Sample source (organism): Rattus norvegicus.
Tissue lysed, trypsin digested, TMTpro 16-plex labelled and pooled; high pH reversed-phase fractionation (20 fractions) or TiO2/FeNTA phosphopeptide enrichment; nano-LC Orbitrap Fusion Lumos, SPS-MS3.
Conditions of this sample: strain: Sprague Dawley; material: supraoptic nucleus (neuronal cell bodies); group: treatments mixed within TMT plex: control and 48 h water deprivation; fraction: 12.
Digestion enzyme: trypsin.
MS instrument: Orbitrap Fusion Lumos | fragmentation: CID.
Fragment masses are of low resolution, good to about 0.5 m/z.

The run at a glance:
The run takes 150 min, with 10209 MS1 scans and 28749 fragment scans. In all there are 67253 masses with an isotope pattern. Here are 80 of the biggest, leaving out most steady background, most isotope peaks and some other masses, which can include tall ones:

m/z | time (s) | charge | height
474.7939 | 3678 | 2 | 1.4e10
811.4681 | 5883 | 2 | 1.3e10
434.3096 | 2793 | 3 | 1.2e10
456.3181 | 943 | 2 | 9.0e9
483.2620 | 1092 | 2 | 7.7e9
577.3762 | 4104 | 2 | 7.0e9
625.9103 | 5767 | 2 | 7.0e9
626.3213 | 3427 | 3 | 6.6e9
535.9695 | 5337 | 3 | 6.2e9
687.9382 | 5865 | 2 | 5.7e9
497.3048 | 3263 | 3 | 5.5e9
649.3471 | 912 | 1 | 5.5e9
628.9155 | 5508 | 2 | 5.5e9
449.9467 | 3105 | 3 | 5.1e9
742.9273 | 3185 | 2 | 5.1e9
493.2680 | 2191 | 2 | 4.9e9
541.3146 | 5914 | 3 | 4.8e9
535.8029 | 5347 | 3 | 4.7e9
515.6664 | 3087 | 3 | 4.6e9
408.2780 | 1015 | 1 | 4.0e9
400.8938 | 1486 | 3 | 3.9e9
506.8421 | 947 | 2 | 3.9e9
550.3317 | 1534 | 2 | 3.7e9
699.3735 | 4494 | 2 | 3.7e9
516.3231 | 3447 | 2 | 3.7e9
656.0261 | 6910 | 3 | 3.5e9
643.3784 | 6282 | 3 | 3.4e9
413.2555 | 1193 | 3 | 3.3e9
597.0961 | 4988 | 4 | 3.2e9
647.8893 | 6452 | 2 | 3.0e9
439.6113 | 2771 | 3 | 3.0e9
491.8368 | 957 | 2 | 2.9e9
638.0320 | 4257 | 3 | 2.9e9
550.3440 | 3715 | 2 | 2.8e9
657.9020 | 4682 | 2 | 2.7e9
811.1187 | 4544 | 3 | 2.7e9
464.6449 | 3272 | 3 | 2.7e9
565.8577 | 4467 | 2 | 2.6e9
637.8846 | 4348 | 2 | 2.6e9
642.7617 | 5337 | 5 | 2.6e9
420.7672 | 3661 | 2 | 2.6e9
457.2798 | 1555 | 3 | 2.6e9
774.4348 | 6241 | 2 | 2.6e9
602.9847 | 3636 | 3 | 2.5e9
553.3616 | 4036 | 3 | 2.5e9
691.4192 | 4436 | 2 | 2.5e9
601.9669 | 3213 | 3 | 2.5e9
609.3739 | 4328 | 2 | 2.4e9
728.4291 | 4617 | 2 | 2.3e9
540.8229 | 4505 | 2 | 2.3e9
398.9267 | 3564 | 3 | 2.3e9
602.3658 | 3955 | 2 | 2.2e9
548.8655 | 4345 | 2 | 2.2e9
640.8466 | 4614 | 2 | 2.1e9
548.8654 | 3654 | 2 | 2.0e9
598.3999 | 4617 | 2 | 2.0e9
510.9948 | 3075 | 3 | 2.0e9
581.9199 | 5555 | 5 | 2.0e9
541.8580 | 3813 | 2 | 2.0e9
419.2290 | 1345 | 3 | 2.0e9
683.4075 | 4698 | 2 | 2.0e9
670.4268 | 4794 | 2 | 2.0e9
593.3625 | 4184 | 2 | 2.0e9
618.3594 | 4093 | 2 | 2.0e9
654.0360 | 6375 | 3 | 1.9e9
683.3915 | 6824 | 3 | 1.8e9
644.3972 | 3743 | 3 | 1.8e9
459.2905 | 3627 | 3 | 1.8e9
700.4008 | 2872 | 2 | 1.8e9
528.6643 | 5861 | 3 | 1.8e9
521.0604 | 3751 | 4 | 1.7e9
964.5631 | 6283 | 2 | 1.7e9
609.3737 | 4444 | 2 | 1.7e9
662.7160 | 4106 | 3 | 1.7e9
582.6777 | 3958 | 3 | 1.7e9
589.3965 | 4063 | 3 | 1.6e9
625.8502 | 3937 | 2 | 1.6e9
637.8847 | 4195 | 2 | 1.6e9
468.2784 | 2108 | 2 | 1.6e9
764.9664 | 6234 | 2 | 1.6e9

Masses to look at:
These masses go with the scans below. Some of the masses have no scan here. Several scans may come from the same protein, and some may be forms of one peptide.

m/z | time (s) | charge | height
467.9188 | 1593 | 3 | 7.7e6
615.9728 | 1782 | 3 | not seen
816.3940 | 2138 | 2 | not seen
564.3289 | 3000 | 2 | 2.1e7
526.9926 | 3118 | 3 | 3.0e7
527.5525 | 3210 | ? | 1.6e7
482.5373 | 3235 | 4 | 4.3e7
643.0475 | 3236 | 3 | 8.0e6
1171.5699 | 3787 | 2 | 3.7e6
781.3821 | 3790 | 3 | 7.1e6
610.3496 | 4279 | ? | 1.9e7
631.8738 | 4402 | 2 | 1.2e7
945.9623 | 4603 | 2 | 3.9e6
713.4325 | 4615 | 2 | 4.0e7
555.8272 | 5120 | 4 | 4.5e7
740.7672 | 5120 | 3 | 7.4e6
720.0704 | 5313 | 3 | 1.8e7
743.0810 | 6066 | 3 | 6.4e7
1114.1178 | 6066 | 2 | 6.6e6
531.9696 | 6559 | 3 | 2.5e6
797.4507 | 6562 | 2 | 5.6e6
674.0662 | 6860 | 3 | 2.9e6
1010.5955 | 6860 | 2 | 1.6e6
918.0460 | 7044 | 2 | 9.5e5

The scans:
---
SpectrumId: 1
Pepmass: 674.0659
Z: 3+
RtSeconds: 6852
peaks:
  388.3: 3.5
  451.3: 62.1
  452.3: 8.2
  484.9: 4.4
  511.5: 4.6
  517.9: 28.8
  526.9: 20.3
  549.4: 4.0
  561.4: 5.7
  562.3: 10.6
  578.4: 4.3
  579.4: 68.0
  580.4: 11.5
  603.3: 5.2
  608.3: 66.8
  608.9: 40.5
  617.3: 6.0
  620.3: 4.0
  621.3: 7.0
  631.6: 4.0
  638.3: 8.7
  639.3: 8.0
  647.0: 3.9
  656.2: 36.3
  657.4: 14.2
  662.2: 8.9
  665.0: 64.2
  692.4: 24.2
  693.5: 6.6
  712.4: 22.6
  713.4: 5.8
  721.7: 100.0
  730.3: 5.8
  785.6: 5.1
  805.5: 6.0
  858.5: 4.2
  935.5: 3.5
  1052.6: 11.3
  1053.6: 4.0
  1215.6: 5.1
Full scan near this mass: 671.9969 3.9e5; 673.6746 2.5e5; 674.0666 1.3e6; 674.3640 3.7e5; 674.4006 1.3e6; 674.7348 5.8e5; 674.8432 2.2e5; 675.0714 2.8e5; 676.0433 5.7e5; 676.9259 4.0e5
Suggested sequence: (tmtpro)-MLYPGSVYLLQK(tmtpro) (prob. 0.99)
From: Phosphatidylserine lipase ABHD16A (Abhd16a, Q6MG55)
Fragment matches: y1 = 451.3, y1 iso1 = 452.3, y5²⁺ = 484.9, b7-H2O²⁺ = 517.9, b7²⁺ = 526.9, b2 = 549.4, y2-H2O = 561.4, y2-NH3 = 562.3, y7²⁺ = 578.4, y2 = 579.4, y2 iso1 = 580.4, b8²⁺ = 608.3, b9-H2O²⁺ = 656.2, b9²⁺ = 665.0, y3 = 692.4, y3 iso1 = 693.5, b3 = 712.4, b3 iso1 = 713.4, b10²⁺ = 721.7, b11²⁺ = 785.6, y4 = 805.5, b6-H2O = 935.5, b7 = 1052.6, b7 iso1 = 1053.6, b8 = 1215.6

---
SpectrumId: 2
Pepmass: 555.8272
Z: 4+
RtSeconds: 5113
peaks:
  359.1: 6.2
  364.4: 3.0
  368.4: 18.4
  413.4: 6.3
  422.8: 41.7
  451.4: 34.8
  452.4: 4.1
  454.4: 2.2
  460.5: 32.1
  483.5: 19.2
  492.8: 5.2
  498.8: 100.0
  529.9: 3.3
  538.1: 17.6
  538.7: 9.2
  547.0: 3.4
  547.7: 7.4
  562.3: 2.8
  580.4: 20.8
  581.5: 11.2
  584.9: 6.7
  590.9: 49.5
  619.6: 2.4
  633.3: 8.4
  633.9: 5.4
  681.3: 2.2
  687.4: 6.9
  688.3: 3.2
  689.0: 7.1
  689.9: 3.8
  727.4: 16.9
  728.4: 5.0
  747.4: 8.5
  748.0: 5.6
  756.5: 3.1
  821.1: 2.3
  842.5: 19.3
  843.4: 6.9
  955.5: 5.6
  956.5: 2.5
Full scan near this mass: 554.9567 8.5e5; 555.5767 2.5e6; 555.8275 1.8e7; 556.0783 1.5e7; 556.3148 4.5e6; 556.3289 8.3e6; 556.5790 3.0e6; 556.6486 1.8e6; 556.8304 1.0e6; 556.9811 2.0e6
Suggested sequence: (tmtpro)-LK(tmtpro)DHYLDFEK(tmtpro) (prob. 0.99)
From: Pleckstrin and Sec7 domain containing 3 (Psd3, D4A404)
Fragment matches: b5³⁺ = 422.8, y1 = 451.4, y1 iso1 = 452.4, b6³⁺ = 460.5, b3²⁺ = 483.5, b7³⁺ = 498.8, y2-H2O = 562.3, y2 = 580.4, b9³⁺ = 590.9, b5²⁺ = 633.3, y3 = 727.4, y3 iso1 = 728.4, b7²⁺ = 747.4, b8²⁺ = 821.1, y4 = 842.5, y4 iso1 = 843.4, y5 = 955.5, y5 iso1 = 956.5

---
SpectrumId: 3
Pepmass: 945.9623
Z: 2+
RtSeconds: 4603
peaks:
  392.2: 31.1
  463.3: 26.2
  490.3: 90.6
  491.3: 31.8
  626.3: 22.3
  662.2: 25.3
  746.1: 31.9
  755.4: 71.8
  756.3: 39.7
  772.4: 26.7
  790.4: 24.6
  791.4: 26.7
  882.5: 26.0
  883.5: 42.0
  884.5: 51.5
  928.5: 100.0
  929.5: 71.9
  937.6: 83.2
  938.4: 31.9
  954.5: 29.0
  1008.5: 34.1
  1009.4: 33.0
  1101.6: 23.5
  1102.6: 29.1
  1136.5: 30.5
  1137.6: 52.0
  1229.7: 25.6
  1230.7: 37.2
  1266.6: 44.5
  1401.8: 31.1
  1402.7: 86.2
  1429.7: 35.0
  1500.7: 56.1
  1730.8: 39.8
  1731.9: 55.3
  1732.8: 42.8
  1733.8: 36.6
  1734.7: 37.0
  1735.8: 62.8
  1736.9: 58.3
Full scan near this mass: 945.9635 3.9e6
Suggested sequence: (tmtpro)-SAYEQAFQGDESVR (prob. 0.99)
From: Prolow-density lipoprotein receptor-related protein 1 (Lrp1, G3V928)
Fragment matches: b1 = 392.2, b2 = 463.3, y4 = 490.3, y4 iso1 = 491.3, b3 = 626.3, y6 = 662.2, b4 = 755.4, b4 iso1 = 756.3, y7-H2O = 772.4, y7 = 790.4, b5 = 883.5, b6 = 954.5, y9 = 1008.5, b7 = 1101.6, y10 = 1136.5, b8 = 1229.7, b10 = 1401.8

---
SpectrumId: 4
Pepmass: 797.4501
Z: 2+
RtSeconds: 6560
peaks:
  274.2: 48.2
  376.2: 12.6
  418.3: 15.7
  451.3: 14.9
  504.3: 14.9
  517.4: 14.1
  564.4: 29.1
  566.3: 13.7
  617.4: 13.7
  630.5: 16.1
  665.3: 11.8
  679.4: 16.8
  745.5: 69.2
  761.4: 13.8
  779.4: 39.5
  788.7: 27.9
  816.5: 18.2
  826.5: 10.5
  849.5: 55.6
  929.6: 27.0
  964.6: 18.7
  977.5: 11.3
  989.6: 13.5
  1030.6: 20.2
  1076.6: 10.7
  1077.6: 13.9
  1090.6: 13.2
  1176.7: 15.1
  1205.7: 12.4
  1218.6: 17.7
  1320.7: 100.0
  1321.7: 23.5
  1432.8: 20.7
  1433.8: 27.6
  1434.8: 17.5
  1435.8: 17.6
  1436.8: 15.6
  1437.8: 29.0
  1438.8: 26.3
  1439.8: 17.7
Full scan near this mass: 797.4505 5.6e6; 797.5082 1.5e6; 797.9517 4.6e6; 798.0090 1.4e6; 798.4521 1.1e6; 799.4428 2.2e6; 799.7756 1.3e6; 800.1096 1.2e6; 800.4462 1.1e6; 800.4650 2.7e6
Suggested sequence: (tmtpro)-AQLQALFEDVR (prob. 0.99)
From: Coiled-coil domain-containing protein 184 (Ccdc184, Q4V8F1)
Fragment matches: y2 = 274.2, b1 = 376.2, b2 = 504.3, b3 = 617.4, y5 = 665.3, b4 = 745.5, y6-NH3 = 761.4, prec-H2O²⁺ = 788.7, b5 = 816.5, y7 = 849.5, b6 = 929.6, y8 = 977.5, b7 = 1076.6, y9 = 1090.6, b8 = 1205.7, y10 = 1218.6, b9 = 1320.7, b9 iso1 = 1321.7

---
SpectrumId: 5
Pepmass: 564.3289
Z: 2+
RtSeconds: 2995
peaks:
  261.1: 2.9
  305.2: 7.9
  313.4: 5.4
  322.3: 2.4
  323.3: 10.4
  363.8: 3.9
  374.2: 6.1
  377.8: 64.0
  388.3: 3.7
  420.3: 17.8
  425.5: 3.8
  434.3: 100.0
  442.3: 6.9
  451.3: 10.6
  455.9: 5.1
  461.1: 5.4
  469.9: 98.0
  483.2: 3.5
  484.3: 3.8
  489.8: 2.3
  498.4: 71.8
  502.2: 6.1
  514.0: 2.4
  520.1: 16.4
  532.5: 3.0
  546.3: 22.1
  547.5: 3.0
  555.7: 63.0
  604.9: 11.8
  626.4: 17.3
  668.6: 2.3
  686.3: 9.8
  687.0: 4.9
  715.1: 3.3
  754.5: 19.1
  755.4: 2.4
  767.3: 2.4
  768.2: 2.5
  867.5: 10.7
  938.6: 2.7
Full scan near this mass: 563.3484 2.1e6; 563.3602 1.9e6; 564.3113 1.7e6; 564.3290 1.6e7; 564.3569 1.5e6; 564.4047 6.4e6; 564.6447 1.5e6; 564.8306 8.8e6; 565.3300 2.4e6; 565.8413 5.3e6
Suggested sequence: (tmtpro)-HIAQLAGN (prob. 0.99)
From: Gamma-enolase (Eno2, P07323)
Fragment matches: y3 = 261.1, y4 = 374.2, b4²⁺ = 377.8, b5²⁺ = 434.3, b1 = 442.3, b6²⁺ = 469.9, y5-H2O = 484.3, b7²⁺ = 498.4, y5 = 502.2, prec-H2O²⁺ = 555.7, b3 = 626.4, y7 = 686.3, b4 = 754.5, b4 iso1 = 755.4, b5 = 867.5, b6 = 938.6

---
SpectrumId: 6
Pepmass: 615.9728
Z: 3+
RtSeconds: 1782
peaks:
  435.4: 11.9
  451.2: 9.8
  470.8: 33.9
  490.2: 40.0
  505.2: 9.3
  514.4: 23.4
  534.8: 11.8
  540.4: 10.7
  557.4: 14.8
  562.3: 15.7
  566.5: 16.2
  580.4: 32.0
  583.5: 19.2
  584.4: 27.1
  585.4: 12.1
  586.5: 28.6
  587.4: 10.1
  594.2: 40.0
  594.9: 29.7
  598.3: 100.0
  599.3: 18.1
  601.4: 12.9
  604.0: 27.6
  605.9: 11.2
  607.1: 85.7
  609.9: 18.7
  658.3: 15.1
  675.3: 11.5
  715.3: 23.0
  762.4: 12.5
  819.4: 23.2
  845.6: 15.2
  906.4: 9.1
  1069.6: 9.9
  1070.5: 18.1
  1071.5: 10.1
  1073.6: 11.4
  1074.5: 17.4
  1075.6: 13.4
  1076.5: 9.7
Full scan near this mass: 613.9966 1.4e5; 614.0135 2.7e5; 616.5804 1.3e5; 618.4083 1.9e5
Suggested sequence: (tmtpro)-GPGAAGPGASGSGQGEER (prob. 0.90)
From: Alpha-2A adrenergic receptor (Adra2a, P22909)
Fragment matches: b9²⁺ = 470.8, y4 = 490.2, b10²⁺ = 514.4, y12²⁺ = 566.5, y13²⁺ = 594.9, b13-H2O²⁺ = 605.9, b5 = 658.3, y6 = 675.3, b6 = 715.3, y7 = 762.4, y8 = 819.4, y9 = 906.4

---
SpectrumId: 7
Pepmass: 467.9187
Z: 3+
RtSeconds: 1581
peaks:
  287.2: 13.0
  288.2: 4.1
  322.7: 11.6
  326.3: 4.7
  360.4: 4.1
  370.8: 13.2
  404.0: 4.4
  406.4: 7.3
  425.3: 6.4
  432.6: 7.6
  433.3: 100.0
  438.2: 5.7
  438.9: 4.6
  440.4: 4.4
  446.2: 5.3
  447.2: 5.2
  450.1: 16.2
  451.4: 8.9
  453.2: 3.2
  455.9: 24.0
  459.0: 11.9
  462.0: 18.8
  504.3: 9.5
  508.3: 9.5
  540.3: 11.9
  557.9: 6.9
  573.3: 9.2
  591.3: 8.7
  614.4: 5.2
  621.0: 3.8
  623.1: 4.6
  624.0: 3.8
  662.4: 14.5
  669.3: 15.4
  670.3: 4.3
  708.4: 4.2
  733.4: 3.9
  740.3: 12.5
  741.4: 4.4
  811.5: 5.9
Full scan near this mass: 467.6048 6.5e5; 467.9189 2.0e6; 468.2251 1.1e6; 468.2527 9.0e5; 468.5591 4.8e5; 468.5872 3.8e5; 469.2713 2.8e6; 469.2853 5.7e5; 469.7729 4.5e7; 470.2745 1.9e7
Suggested sequence: (tmtpro)-QASAAEDHIR (prob. 0.99)
From: Lamin B2 (Lmnb2, D3ZLC1)
Fragment matches: y6²⁺ = 370.8, y7²⁺ = 406.4, y3 = 425.3, b1 = 433.3, y8²⁺ = 450.1, prec-H2O³⁺ = 462.0, b2 = 504.3, y4 = 540.3, b8²⁺ = 557.9, b3-H2O = 573.3, b3 = 591.3, b9²⁺ = 614.4, b4 = 662.4, y5 = 669.3, y5 iso1 = 670.3, b5 = 733.4, y6 = 740.3, y6 iso1 = 741.4, y7 = 811.5

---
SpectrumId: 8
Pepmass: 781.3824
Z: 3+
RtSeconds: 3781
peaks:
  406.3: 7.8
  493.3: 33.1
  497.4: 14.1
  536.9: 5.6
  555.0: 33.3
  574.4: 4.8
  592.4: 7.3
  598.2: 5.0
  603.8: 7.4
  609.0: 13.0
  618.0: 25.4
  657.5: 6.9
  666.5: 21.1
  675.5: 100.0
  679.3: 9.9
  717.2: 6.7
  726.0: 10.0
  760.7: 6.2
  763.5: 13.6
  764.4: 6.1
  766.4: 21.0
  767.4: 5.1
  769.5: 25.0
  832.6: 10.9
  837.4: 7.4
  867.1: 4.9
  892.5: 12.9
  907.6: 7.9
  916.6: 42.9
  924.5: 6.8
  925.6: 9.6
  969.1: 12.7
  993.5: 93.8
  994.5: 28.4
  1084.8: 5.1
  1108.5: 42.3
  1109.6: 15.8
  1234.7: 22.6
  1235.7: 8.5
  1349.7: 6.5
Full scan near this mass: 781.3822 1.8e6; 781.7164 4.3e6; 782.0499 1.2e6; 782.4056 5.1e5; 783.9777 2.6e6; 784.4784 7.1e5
Suggested sequence: (tmtpro)-LETEDTPGSPSSASSVSSGSR (prob. 0.99)
From: Lamin B2 (Lmnb2, D3ZLC1)
Fragment matches: y4 = 406.3, y5 = 493.3, y11-H2O²⁺ or b6²⁺ = 497.4, y12²⁺ = 555.0, y6 = 592.4, y13²⁺ = 598.2, y14-H2O²⁺ or b9²⁺ = 618.0, b10-H2O²⁺ = 657.5, b10²⁺ or y15-H2O²⁺ = 666.5, y15²⁺ = 675.5, y7 = 679.3, y16²⁺ = 726.0, y8 = 766.4, y8 iso1 = 767.4, b14²⁺ = 832.6, y9 = 837.4, b15-H2O²⁺ = 867.1, b5 = 892.5, b16-H2O²⁺ = 916.6, y10 = 924.5, b16²⁺ = 925.6, b17²⁺ = 969.1, b6 = 993.5, b6 iso1 = 994.5, b20²⁺ = 1084.8, y12 = 1108.5, y12 iso1 = 1109.6, b9 = 1234.7, b9 iso1 = 1235.7, y15 = 1349.7

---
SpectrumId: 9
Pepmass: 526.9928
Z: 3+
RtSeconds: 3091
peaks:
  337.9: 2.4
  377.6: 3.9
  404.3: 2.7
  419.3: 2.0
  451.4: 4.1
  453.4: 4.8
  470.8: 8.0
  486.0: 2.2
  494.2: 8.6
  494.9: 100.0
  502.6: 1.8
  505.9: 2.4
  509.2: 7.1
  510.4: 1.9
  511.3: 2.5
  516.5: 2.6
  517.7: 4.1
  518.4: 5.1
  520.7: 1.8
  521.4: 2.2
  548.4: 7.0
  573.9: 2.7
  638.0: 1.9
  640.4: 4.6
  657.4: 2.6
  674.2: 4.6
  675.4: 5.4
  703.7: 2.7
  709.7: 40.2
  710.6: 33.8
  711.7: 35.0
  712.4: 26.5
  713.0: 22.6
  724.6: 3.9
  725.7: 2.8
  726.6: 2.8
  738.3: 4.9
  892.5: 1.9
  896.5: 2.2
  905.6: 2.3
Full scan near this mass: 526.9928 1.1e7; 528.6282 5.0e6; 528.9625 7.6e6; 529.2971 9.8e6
Suggested sequence: (tmtpro)-VNRPPYPK(tmtpro) (prob. 0.99)
From: Lymphocyte cytosolic protein 1 (Lcp1, A0A8I6G984)
Fragment matches: b1 = 404.3, y1 = 451.4, y5²⁺ = 453.4, b6²⁺ = 516.5, b2 = 518.4, y2 = 548.4, b3-NH3 = 657.4, y3 = 711.7, y5 = 905.6

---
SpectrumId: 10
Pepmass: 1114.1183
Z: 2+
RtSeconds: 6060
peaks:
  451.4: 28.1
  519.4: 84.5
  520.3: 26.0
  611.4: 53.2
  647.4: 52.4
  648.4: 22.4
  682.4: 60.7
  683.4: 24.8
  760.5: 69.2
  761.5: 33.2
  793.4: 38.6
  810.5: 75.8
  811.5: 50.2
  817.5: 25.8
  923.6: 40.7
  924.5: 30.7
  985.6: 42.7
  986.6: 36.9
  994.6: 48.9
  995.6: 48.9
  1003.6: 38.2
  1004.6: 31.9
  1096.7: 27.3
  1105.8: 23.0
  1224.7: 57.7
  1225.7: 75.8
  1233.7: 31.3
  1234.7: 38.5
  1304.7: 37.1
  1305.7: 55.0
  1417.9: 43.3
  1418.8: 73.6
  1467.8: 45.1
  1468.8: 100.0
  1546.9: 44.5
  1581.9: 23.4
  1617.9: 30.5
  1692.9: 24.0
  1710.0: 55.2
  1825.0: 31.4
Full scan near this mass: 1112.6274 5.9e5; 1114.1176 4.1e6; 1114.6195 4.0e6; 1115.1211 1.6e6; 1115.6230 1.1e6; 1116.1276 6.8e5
Suggested sequence: (tmtpro)-VN(deam)QIGSVTEAIQAC(cam)K(tmtpro) (prob. 0.95)
From: Gamma-enolase (Eno2, P07323)
Fragment matches: y1 = 451.4, b2 = 519.4, b2 iso1 = 520.3, y2 = 611.4, b3 = 647.4, b3 iso1 = 648.4, y3 = 682.4, y3 iso1 = 683.4, b4 = 760.5, b4 iso1 = 761.5, y4 = 810.5, y4 iso1 = 811.5, b5 = 817.5, y5 = 923.6, y5 iso1 = 924.5, b7-H2O = 985.6, y6 = 994.6, b7 = 1003.6, y8 = 1224.7, b9 = 1233.7, b10 = 1304.7, b11 = 1417.9, y11 = 1467.8

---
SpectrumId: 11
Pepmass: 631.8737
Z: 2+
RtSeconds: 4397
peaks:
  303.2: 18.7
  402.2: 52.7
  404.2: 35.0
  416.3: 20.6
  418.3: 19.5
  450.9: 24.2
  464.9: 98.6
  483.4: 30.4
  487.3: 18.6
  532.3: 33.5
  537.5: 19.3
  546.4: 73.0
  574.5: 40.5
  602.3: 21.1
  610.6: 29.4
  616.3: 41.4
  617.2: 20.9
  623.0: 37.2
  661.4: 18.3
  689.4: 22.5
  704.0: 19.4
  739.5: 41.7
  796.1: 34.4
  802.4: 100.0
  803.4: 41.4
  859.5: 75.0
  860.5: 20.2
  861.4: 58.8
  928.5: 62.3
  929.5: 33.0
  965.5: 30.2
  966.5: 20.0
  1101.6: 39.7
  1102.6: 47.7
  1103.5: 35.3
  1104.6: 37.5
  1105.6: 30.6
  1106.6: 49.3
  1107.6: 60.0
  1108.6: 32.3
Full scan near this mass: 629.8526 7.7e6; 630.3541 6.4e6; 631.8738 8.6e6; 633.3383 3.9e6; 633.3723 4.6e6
Suggested sequence: (tmtpro)-VGISAEGLGR (prob. 0.99)
From: Synaptotagmin-6 (Syt6, Q62746)
Fragment matches: y4 = 402.2, b1 = 404.2, a3 = 546.4, y6 = 602.3, prec-H2O²⁺ = 623.0, b4 = 661.4, y7 = 689.4, y8 = 802.4, y8 iso1 = 803.4, y9 = 859.5, y9 iso1 = 860.5, b6 = 861.4

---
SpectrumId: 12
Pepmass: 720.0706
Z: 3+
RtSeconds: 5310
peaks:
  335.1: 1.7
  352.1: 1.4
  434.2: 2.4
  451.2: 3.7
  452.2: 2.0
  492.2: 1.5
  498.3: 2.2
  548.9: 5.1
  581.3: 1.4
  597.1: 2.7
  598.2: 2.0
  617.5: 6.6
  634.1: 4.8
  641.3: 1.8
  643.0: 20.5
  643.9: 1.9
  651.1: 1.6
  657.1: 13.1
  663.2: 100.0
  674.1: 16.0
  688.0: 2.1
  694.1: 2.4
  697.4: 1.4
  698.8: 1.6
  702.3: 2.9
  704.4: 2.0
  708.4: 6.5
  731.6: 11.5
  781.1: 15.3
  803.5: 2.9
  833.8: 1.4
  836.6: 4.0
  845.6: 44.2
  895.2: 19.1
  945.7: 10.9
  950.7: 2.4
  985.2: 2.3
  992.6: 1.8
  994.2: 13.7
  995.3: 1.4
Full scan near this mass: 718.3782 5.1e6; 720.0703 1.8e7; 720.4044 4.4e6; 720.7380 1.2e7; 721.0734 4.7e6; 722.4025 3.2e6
Suggested sequence: GNPTVEVDLHTAK(tmtpro)GLFR (prob. 0.99)
From: Gamma-enolase (Eno2, P07323)
Fragment matches: b5-H2O = 451.2, y6²⁺ = 498.3, y7²⁺ = 548.9, y13³⁺ = 597.1, y8²⁺ = 617.5, y15-H2O³⁺ = 657.1, y15³⁺ = 663.2, y9²⁺ = 674.1, y10²⁺ = 731.6, y11²⁺ = 781.1, y12-H2O²⁺ = 836.6, y12²⁺ = 845.6, y13²⁺ = 895.2, y14²⁺ = 945.7, y15-H2O²⁺ = 985.2, y15²⁺ = 994.2

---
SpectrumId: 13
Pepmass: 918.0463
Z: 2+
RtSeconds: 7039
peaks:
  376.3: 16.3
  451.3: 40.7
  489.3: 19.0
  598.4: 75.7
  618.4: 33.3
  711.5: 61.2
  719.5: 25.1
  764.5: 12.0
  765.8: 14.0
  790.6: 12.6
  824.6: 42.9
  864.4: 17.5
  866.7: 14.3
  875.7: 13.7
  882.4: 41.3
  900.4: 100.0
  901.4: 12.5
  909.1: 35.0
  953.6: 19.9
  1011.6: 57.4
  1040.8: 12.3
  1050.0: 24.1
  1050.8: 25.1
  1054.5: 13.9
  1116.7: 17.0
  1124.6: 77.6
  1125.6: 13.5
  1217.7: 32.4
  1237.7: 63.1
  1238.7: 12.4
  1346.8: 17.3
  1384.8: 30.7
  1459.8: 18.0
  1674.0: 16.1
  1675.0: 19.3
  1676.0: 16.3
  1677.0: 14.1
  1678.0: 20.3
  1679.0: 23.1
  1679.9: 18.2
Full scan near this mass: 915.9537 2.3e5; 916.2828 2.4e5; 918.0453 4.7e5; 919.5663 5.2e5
Suggested sequence: (tmtpro)-ALETYEIIFK(tmtpro) (prob. 0.99)
From: DOP1 leucine zipper like protein A (Dop1a, D4A0Y2)
Fragment matches: b1 = 376.3, y1 = 451.3, b2 = 489.3, y2 = 598.4, b3 = 618.4, y3 = 711.5, b4 = 719.5, y4 = 824.6, b5-H2O = 864.4, b5 = 882.4, prec-H2O²⁺ = 909.1, y5 = 953.6, b6 = 1011.6, y6 = 1116.7, b7 = 1124.6, b7 iso1 = 1125.6, y7 = 1217.7, b8 = 1237.7, b8 iso1 = 1238.7, y8 = 1346.8, b9 = 1384.8, y9 = 1459.8

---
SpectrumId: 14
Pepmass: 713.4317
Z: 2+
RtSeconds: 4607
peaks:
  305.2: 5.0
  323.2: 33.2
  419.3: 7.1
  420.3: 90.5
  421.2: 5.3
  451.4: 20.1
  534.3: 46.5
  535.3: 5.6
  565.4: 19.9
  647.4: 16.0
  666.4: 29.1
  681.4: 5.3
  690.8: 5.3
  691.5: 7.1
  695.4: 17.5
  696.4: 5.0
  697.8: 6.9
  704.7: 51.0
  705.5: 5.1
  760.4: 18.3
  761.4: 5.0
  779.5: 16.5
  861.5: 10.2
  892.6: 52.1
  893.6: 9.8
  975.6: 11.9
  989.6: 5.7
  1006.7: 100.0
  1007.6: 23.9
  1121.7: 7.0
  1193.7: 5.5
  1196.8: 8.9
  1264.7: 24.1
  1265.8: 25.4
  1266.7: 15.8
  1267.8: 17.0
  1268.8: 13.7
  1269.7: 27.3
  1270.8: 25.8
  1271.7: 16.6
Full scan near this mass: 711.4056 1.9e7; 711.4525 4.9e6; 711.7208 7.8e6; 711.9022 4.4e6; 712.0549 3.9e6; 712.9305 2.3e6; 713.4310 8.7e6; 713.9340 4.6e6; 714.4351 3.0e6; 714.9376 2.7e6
Suggested sequence: (tmtpro)-NN(deam)LLTNK(tmtpro) (prob. 0.85); (tmtpro)-N(deam)NLLTNK(tmtpro) (prob. 0.15)
Positional isomers that this scan does not fully resolve.
From: Guanine deaminase (Gda, Q9WTT6)
Fragment matches (top candidate): b1 = 419.3, y1 = 451.4, b2 = 534.3, b2 iso1 = 535.3, y2 = 565.4, b3 = 647.4, y3 = 666.4, prec-H2O²⁺ = 704.7, b4 = 760.4, y4 = 779.5, b5 = 861.5, y5 = 892.6, y5 iso1 = 893.6, b6 = 975.6, y6-H2O = 989.6, y6 = 1007.6

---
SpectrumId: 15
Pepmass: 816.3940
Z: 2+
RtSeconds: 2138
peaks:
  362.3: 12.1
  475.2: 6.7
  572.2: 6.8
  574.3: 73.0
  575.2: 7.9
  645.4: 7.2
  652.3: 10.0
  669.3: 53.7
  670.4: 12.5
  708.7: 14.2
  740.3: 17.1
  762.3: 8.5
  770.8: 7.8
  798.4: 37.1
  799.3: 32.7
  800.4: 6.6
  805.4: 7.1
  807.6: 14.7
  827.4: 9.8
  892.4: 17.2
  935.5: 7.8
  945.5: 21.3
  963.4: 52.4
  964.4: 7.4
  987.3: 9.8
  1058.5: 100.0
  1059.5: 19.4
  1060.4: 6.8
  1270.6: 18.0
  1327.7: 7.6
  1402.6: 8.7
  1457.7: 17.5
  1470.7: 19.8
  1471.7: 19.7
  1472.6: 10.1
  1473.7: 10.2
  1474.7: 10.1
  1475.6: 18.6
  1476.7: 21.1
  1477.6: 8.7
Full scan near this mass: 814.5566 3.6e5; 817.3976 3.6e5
Suggested sequence: (tmtpro)-GPDAC(cam)SAPPGGADR (prob. 0.99)
From: Alpha-2A adrenergic receptor (Adra2a, P22909)
Fragment matches: b1 = 362.3, y5 = 475.2, y6 = 572.2, b3 = 574.3, b3 iso1 = 575.2, b4 = 645.4, y7-NH3 = 652.3, y7 = 669.3, y7 iso1 = 670.4, y8 = 740.3, b5 = 805.4, prec-H2O²⁺ = 807.6, y9 = 827.4, b6 = 892.4, a7 = 935.5, b7-H2O = 945.5, b7 = 963.4, b7 iso1 = 964.4, y10 = 987.3, y11 = 1058.5, y11 iso1 = 1059.5, y13 = 1270.6, b13 = 1457.7

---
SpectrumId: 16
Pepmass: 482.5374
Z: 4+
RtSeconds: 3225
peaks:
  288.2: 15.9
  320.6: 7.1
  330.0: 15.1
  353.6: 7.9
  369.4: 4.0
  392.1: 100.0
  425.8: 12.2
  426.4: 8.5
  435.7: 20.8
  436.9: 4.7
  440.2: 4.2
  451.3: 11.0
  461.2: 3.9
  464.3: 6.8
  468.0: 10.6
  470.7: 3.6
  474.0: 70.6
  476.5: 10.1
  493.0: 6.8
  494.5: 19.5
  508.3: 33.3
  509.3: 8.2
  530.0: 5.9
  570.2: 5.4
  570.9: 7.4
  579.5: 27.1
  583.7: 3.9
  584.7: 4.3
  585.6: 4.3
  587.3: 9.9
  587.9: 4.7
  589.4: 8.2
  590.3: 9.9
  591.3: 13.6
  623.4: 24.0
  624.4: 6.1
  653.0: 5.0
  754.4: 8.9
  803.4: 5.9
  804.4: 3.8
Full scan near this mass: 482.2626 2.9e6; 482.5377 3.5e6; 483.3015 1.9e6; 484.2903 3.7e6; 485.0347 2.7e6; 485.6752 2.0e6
Suggested sequence: (tmtpro)-K(tmtpro)IHADMDGK(tmtpro) (prob. 0.99)
From: Pleckstrin and Sec7 domain containing 3 (Psd3, D4A404)
Fragment matches: b5³⁺ = 392.1, b2²⁺ = 425.8, y5²⁺ or b6³⁺ = 435.7, y1 = 451.3, y6²⁺ = 470.7, b7³⁺ = 474.0, b3²⁺ = 494.5, y2 = 508.3, y2 iso1 = 509.3, b4²⁺ = 530.0, y3 = 623.4, y3 iso1 = 624.4, b6²⁺ = 653.0, y4 = 754.4

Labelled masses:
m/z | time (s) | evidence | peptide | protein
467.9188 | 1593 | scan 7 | (tmtpro)-QASAAEDHIR | Lmnb2
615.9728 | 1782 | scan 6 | (tmtpro)-GPGAAGPGASGSGQGEER | Adra2a
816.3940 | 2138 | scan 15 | (tmtpro)-GPDAC(cam)SAPPGGADR | Adra2a
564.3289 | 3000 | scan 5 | (tmtpro)-HIAQLAGN | Eno2
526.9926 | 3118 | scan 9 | (tmtpro)-VNRPPYPK(tmtpro) | Lcp1
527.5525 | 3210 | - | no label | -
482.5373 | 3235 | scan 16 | (tmtpro)-K(tmtpro)IHADMDGK(tmtpro) | Psd3
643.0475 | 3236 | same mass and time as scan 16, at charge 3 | (tmtpro)-K(tmtpro)IHADMDGK(tmtpro) | Psd3
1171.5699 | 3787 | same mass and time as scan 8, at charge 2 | (tmtpro)-LETEDTPGSPSSASSVSSGSR | Lmnb2
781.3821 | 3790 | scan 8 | (tmtpro)-LETEDTPGSPSSASSVSSGSR | Lmnb2
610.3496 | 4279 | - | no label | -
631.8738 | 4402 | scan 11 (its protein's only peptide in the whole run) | (tmtpro)-VGISAEGLGR | Syt6 (rests on one peptide)
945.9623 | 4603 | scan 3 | (tmtpro)-SAYEQAFQGDESVR | Lrp1
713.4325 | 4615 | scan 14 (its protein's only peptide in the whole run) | (tmtpro)-NN(deam)LLTNK(tmtpro) (site uncertain) | Gda (rests on one peptide)
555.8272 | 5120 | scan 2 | (tmtpro)-LK(tmtpro)DHYLDFEK(tmtpro) | Psd3
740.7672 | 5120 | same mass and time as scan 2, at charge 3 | (tmtpro)-LK(tmtpro)DHYLDFEK(tmtpro) | Psd3
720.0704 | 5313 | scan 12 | GNPTVEVDLHTAK(tmtpro)GLFR | Eno2
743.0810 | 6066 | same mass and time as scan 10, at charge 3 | (tmtpro)-VN(deam)QIGSVTEAIQAC(cam)K(tmtpro) | Eno2
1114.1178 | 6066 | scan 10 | (tmtpro)-VN(deam)QIGSVTEAIQAC(cam)K(tmtpro) | Eno2
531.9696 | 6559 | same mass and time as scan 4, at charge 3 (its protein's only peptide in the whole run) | (tmtpro)-AQLQALFEDVR | Ccdc184 (rests on one peptide)
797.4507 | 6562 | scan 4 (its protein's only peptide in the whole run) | (tmtpro)-AQLQALFEDVR | Ccdc184 (rests on one peptide)
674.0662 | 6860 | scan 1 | (tmtpro)-MLYPGSVYLLQK(tmtpro) | Abhd16a
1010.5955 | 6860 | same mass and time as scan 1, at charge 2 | (tmtpro)-MLYPGSVYLLQK(tmtpro) | Abhd16a
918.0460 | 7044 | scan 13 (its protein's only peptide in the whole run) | (tmtpro)-ALETYEIIFK(tmtpro) | Dop1a (rests on one peptide)

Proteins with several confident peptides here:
- Scans 2 and 16: 2 peptides of Pleckstrin and Sec7 domain containing 3 (Psd3, D4A404). These scans cover residues 123-131 and 297-306 of its 376 residues.
- Scans 5, 10 and 12: 3 peptides of Gamma-enolase (Eno2, P07323). These scans cover residues 16-32, 133-140 and 344-358 of its 434 residues.
- Scans 6 and 15: 2 peptides of Alpha-2A adrenergic receptor (Adra2a, P22909). These scans cover residues 250-263 and 351-368 of its 465 residues.
- Scans 7 and 8: 2 peptides of Lamin B2 (Lmnb2, D3ZLC1). These scans cover residues 323-332 and 439-459 of its 640 residues.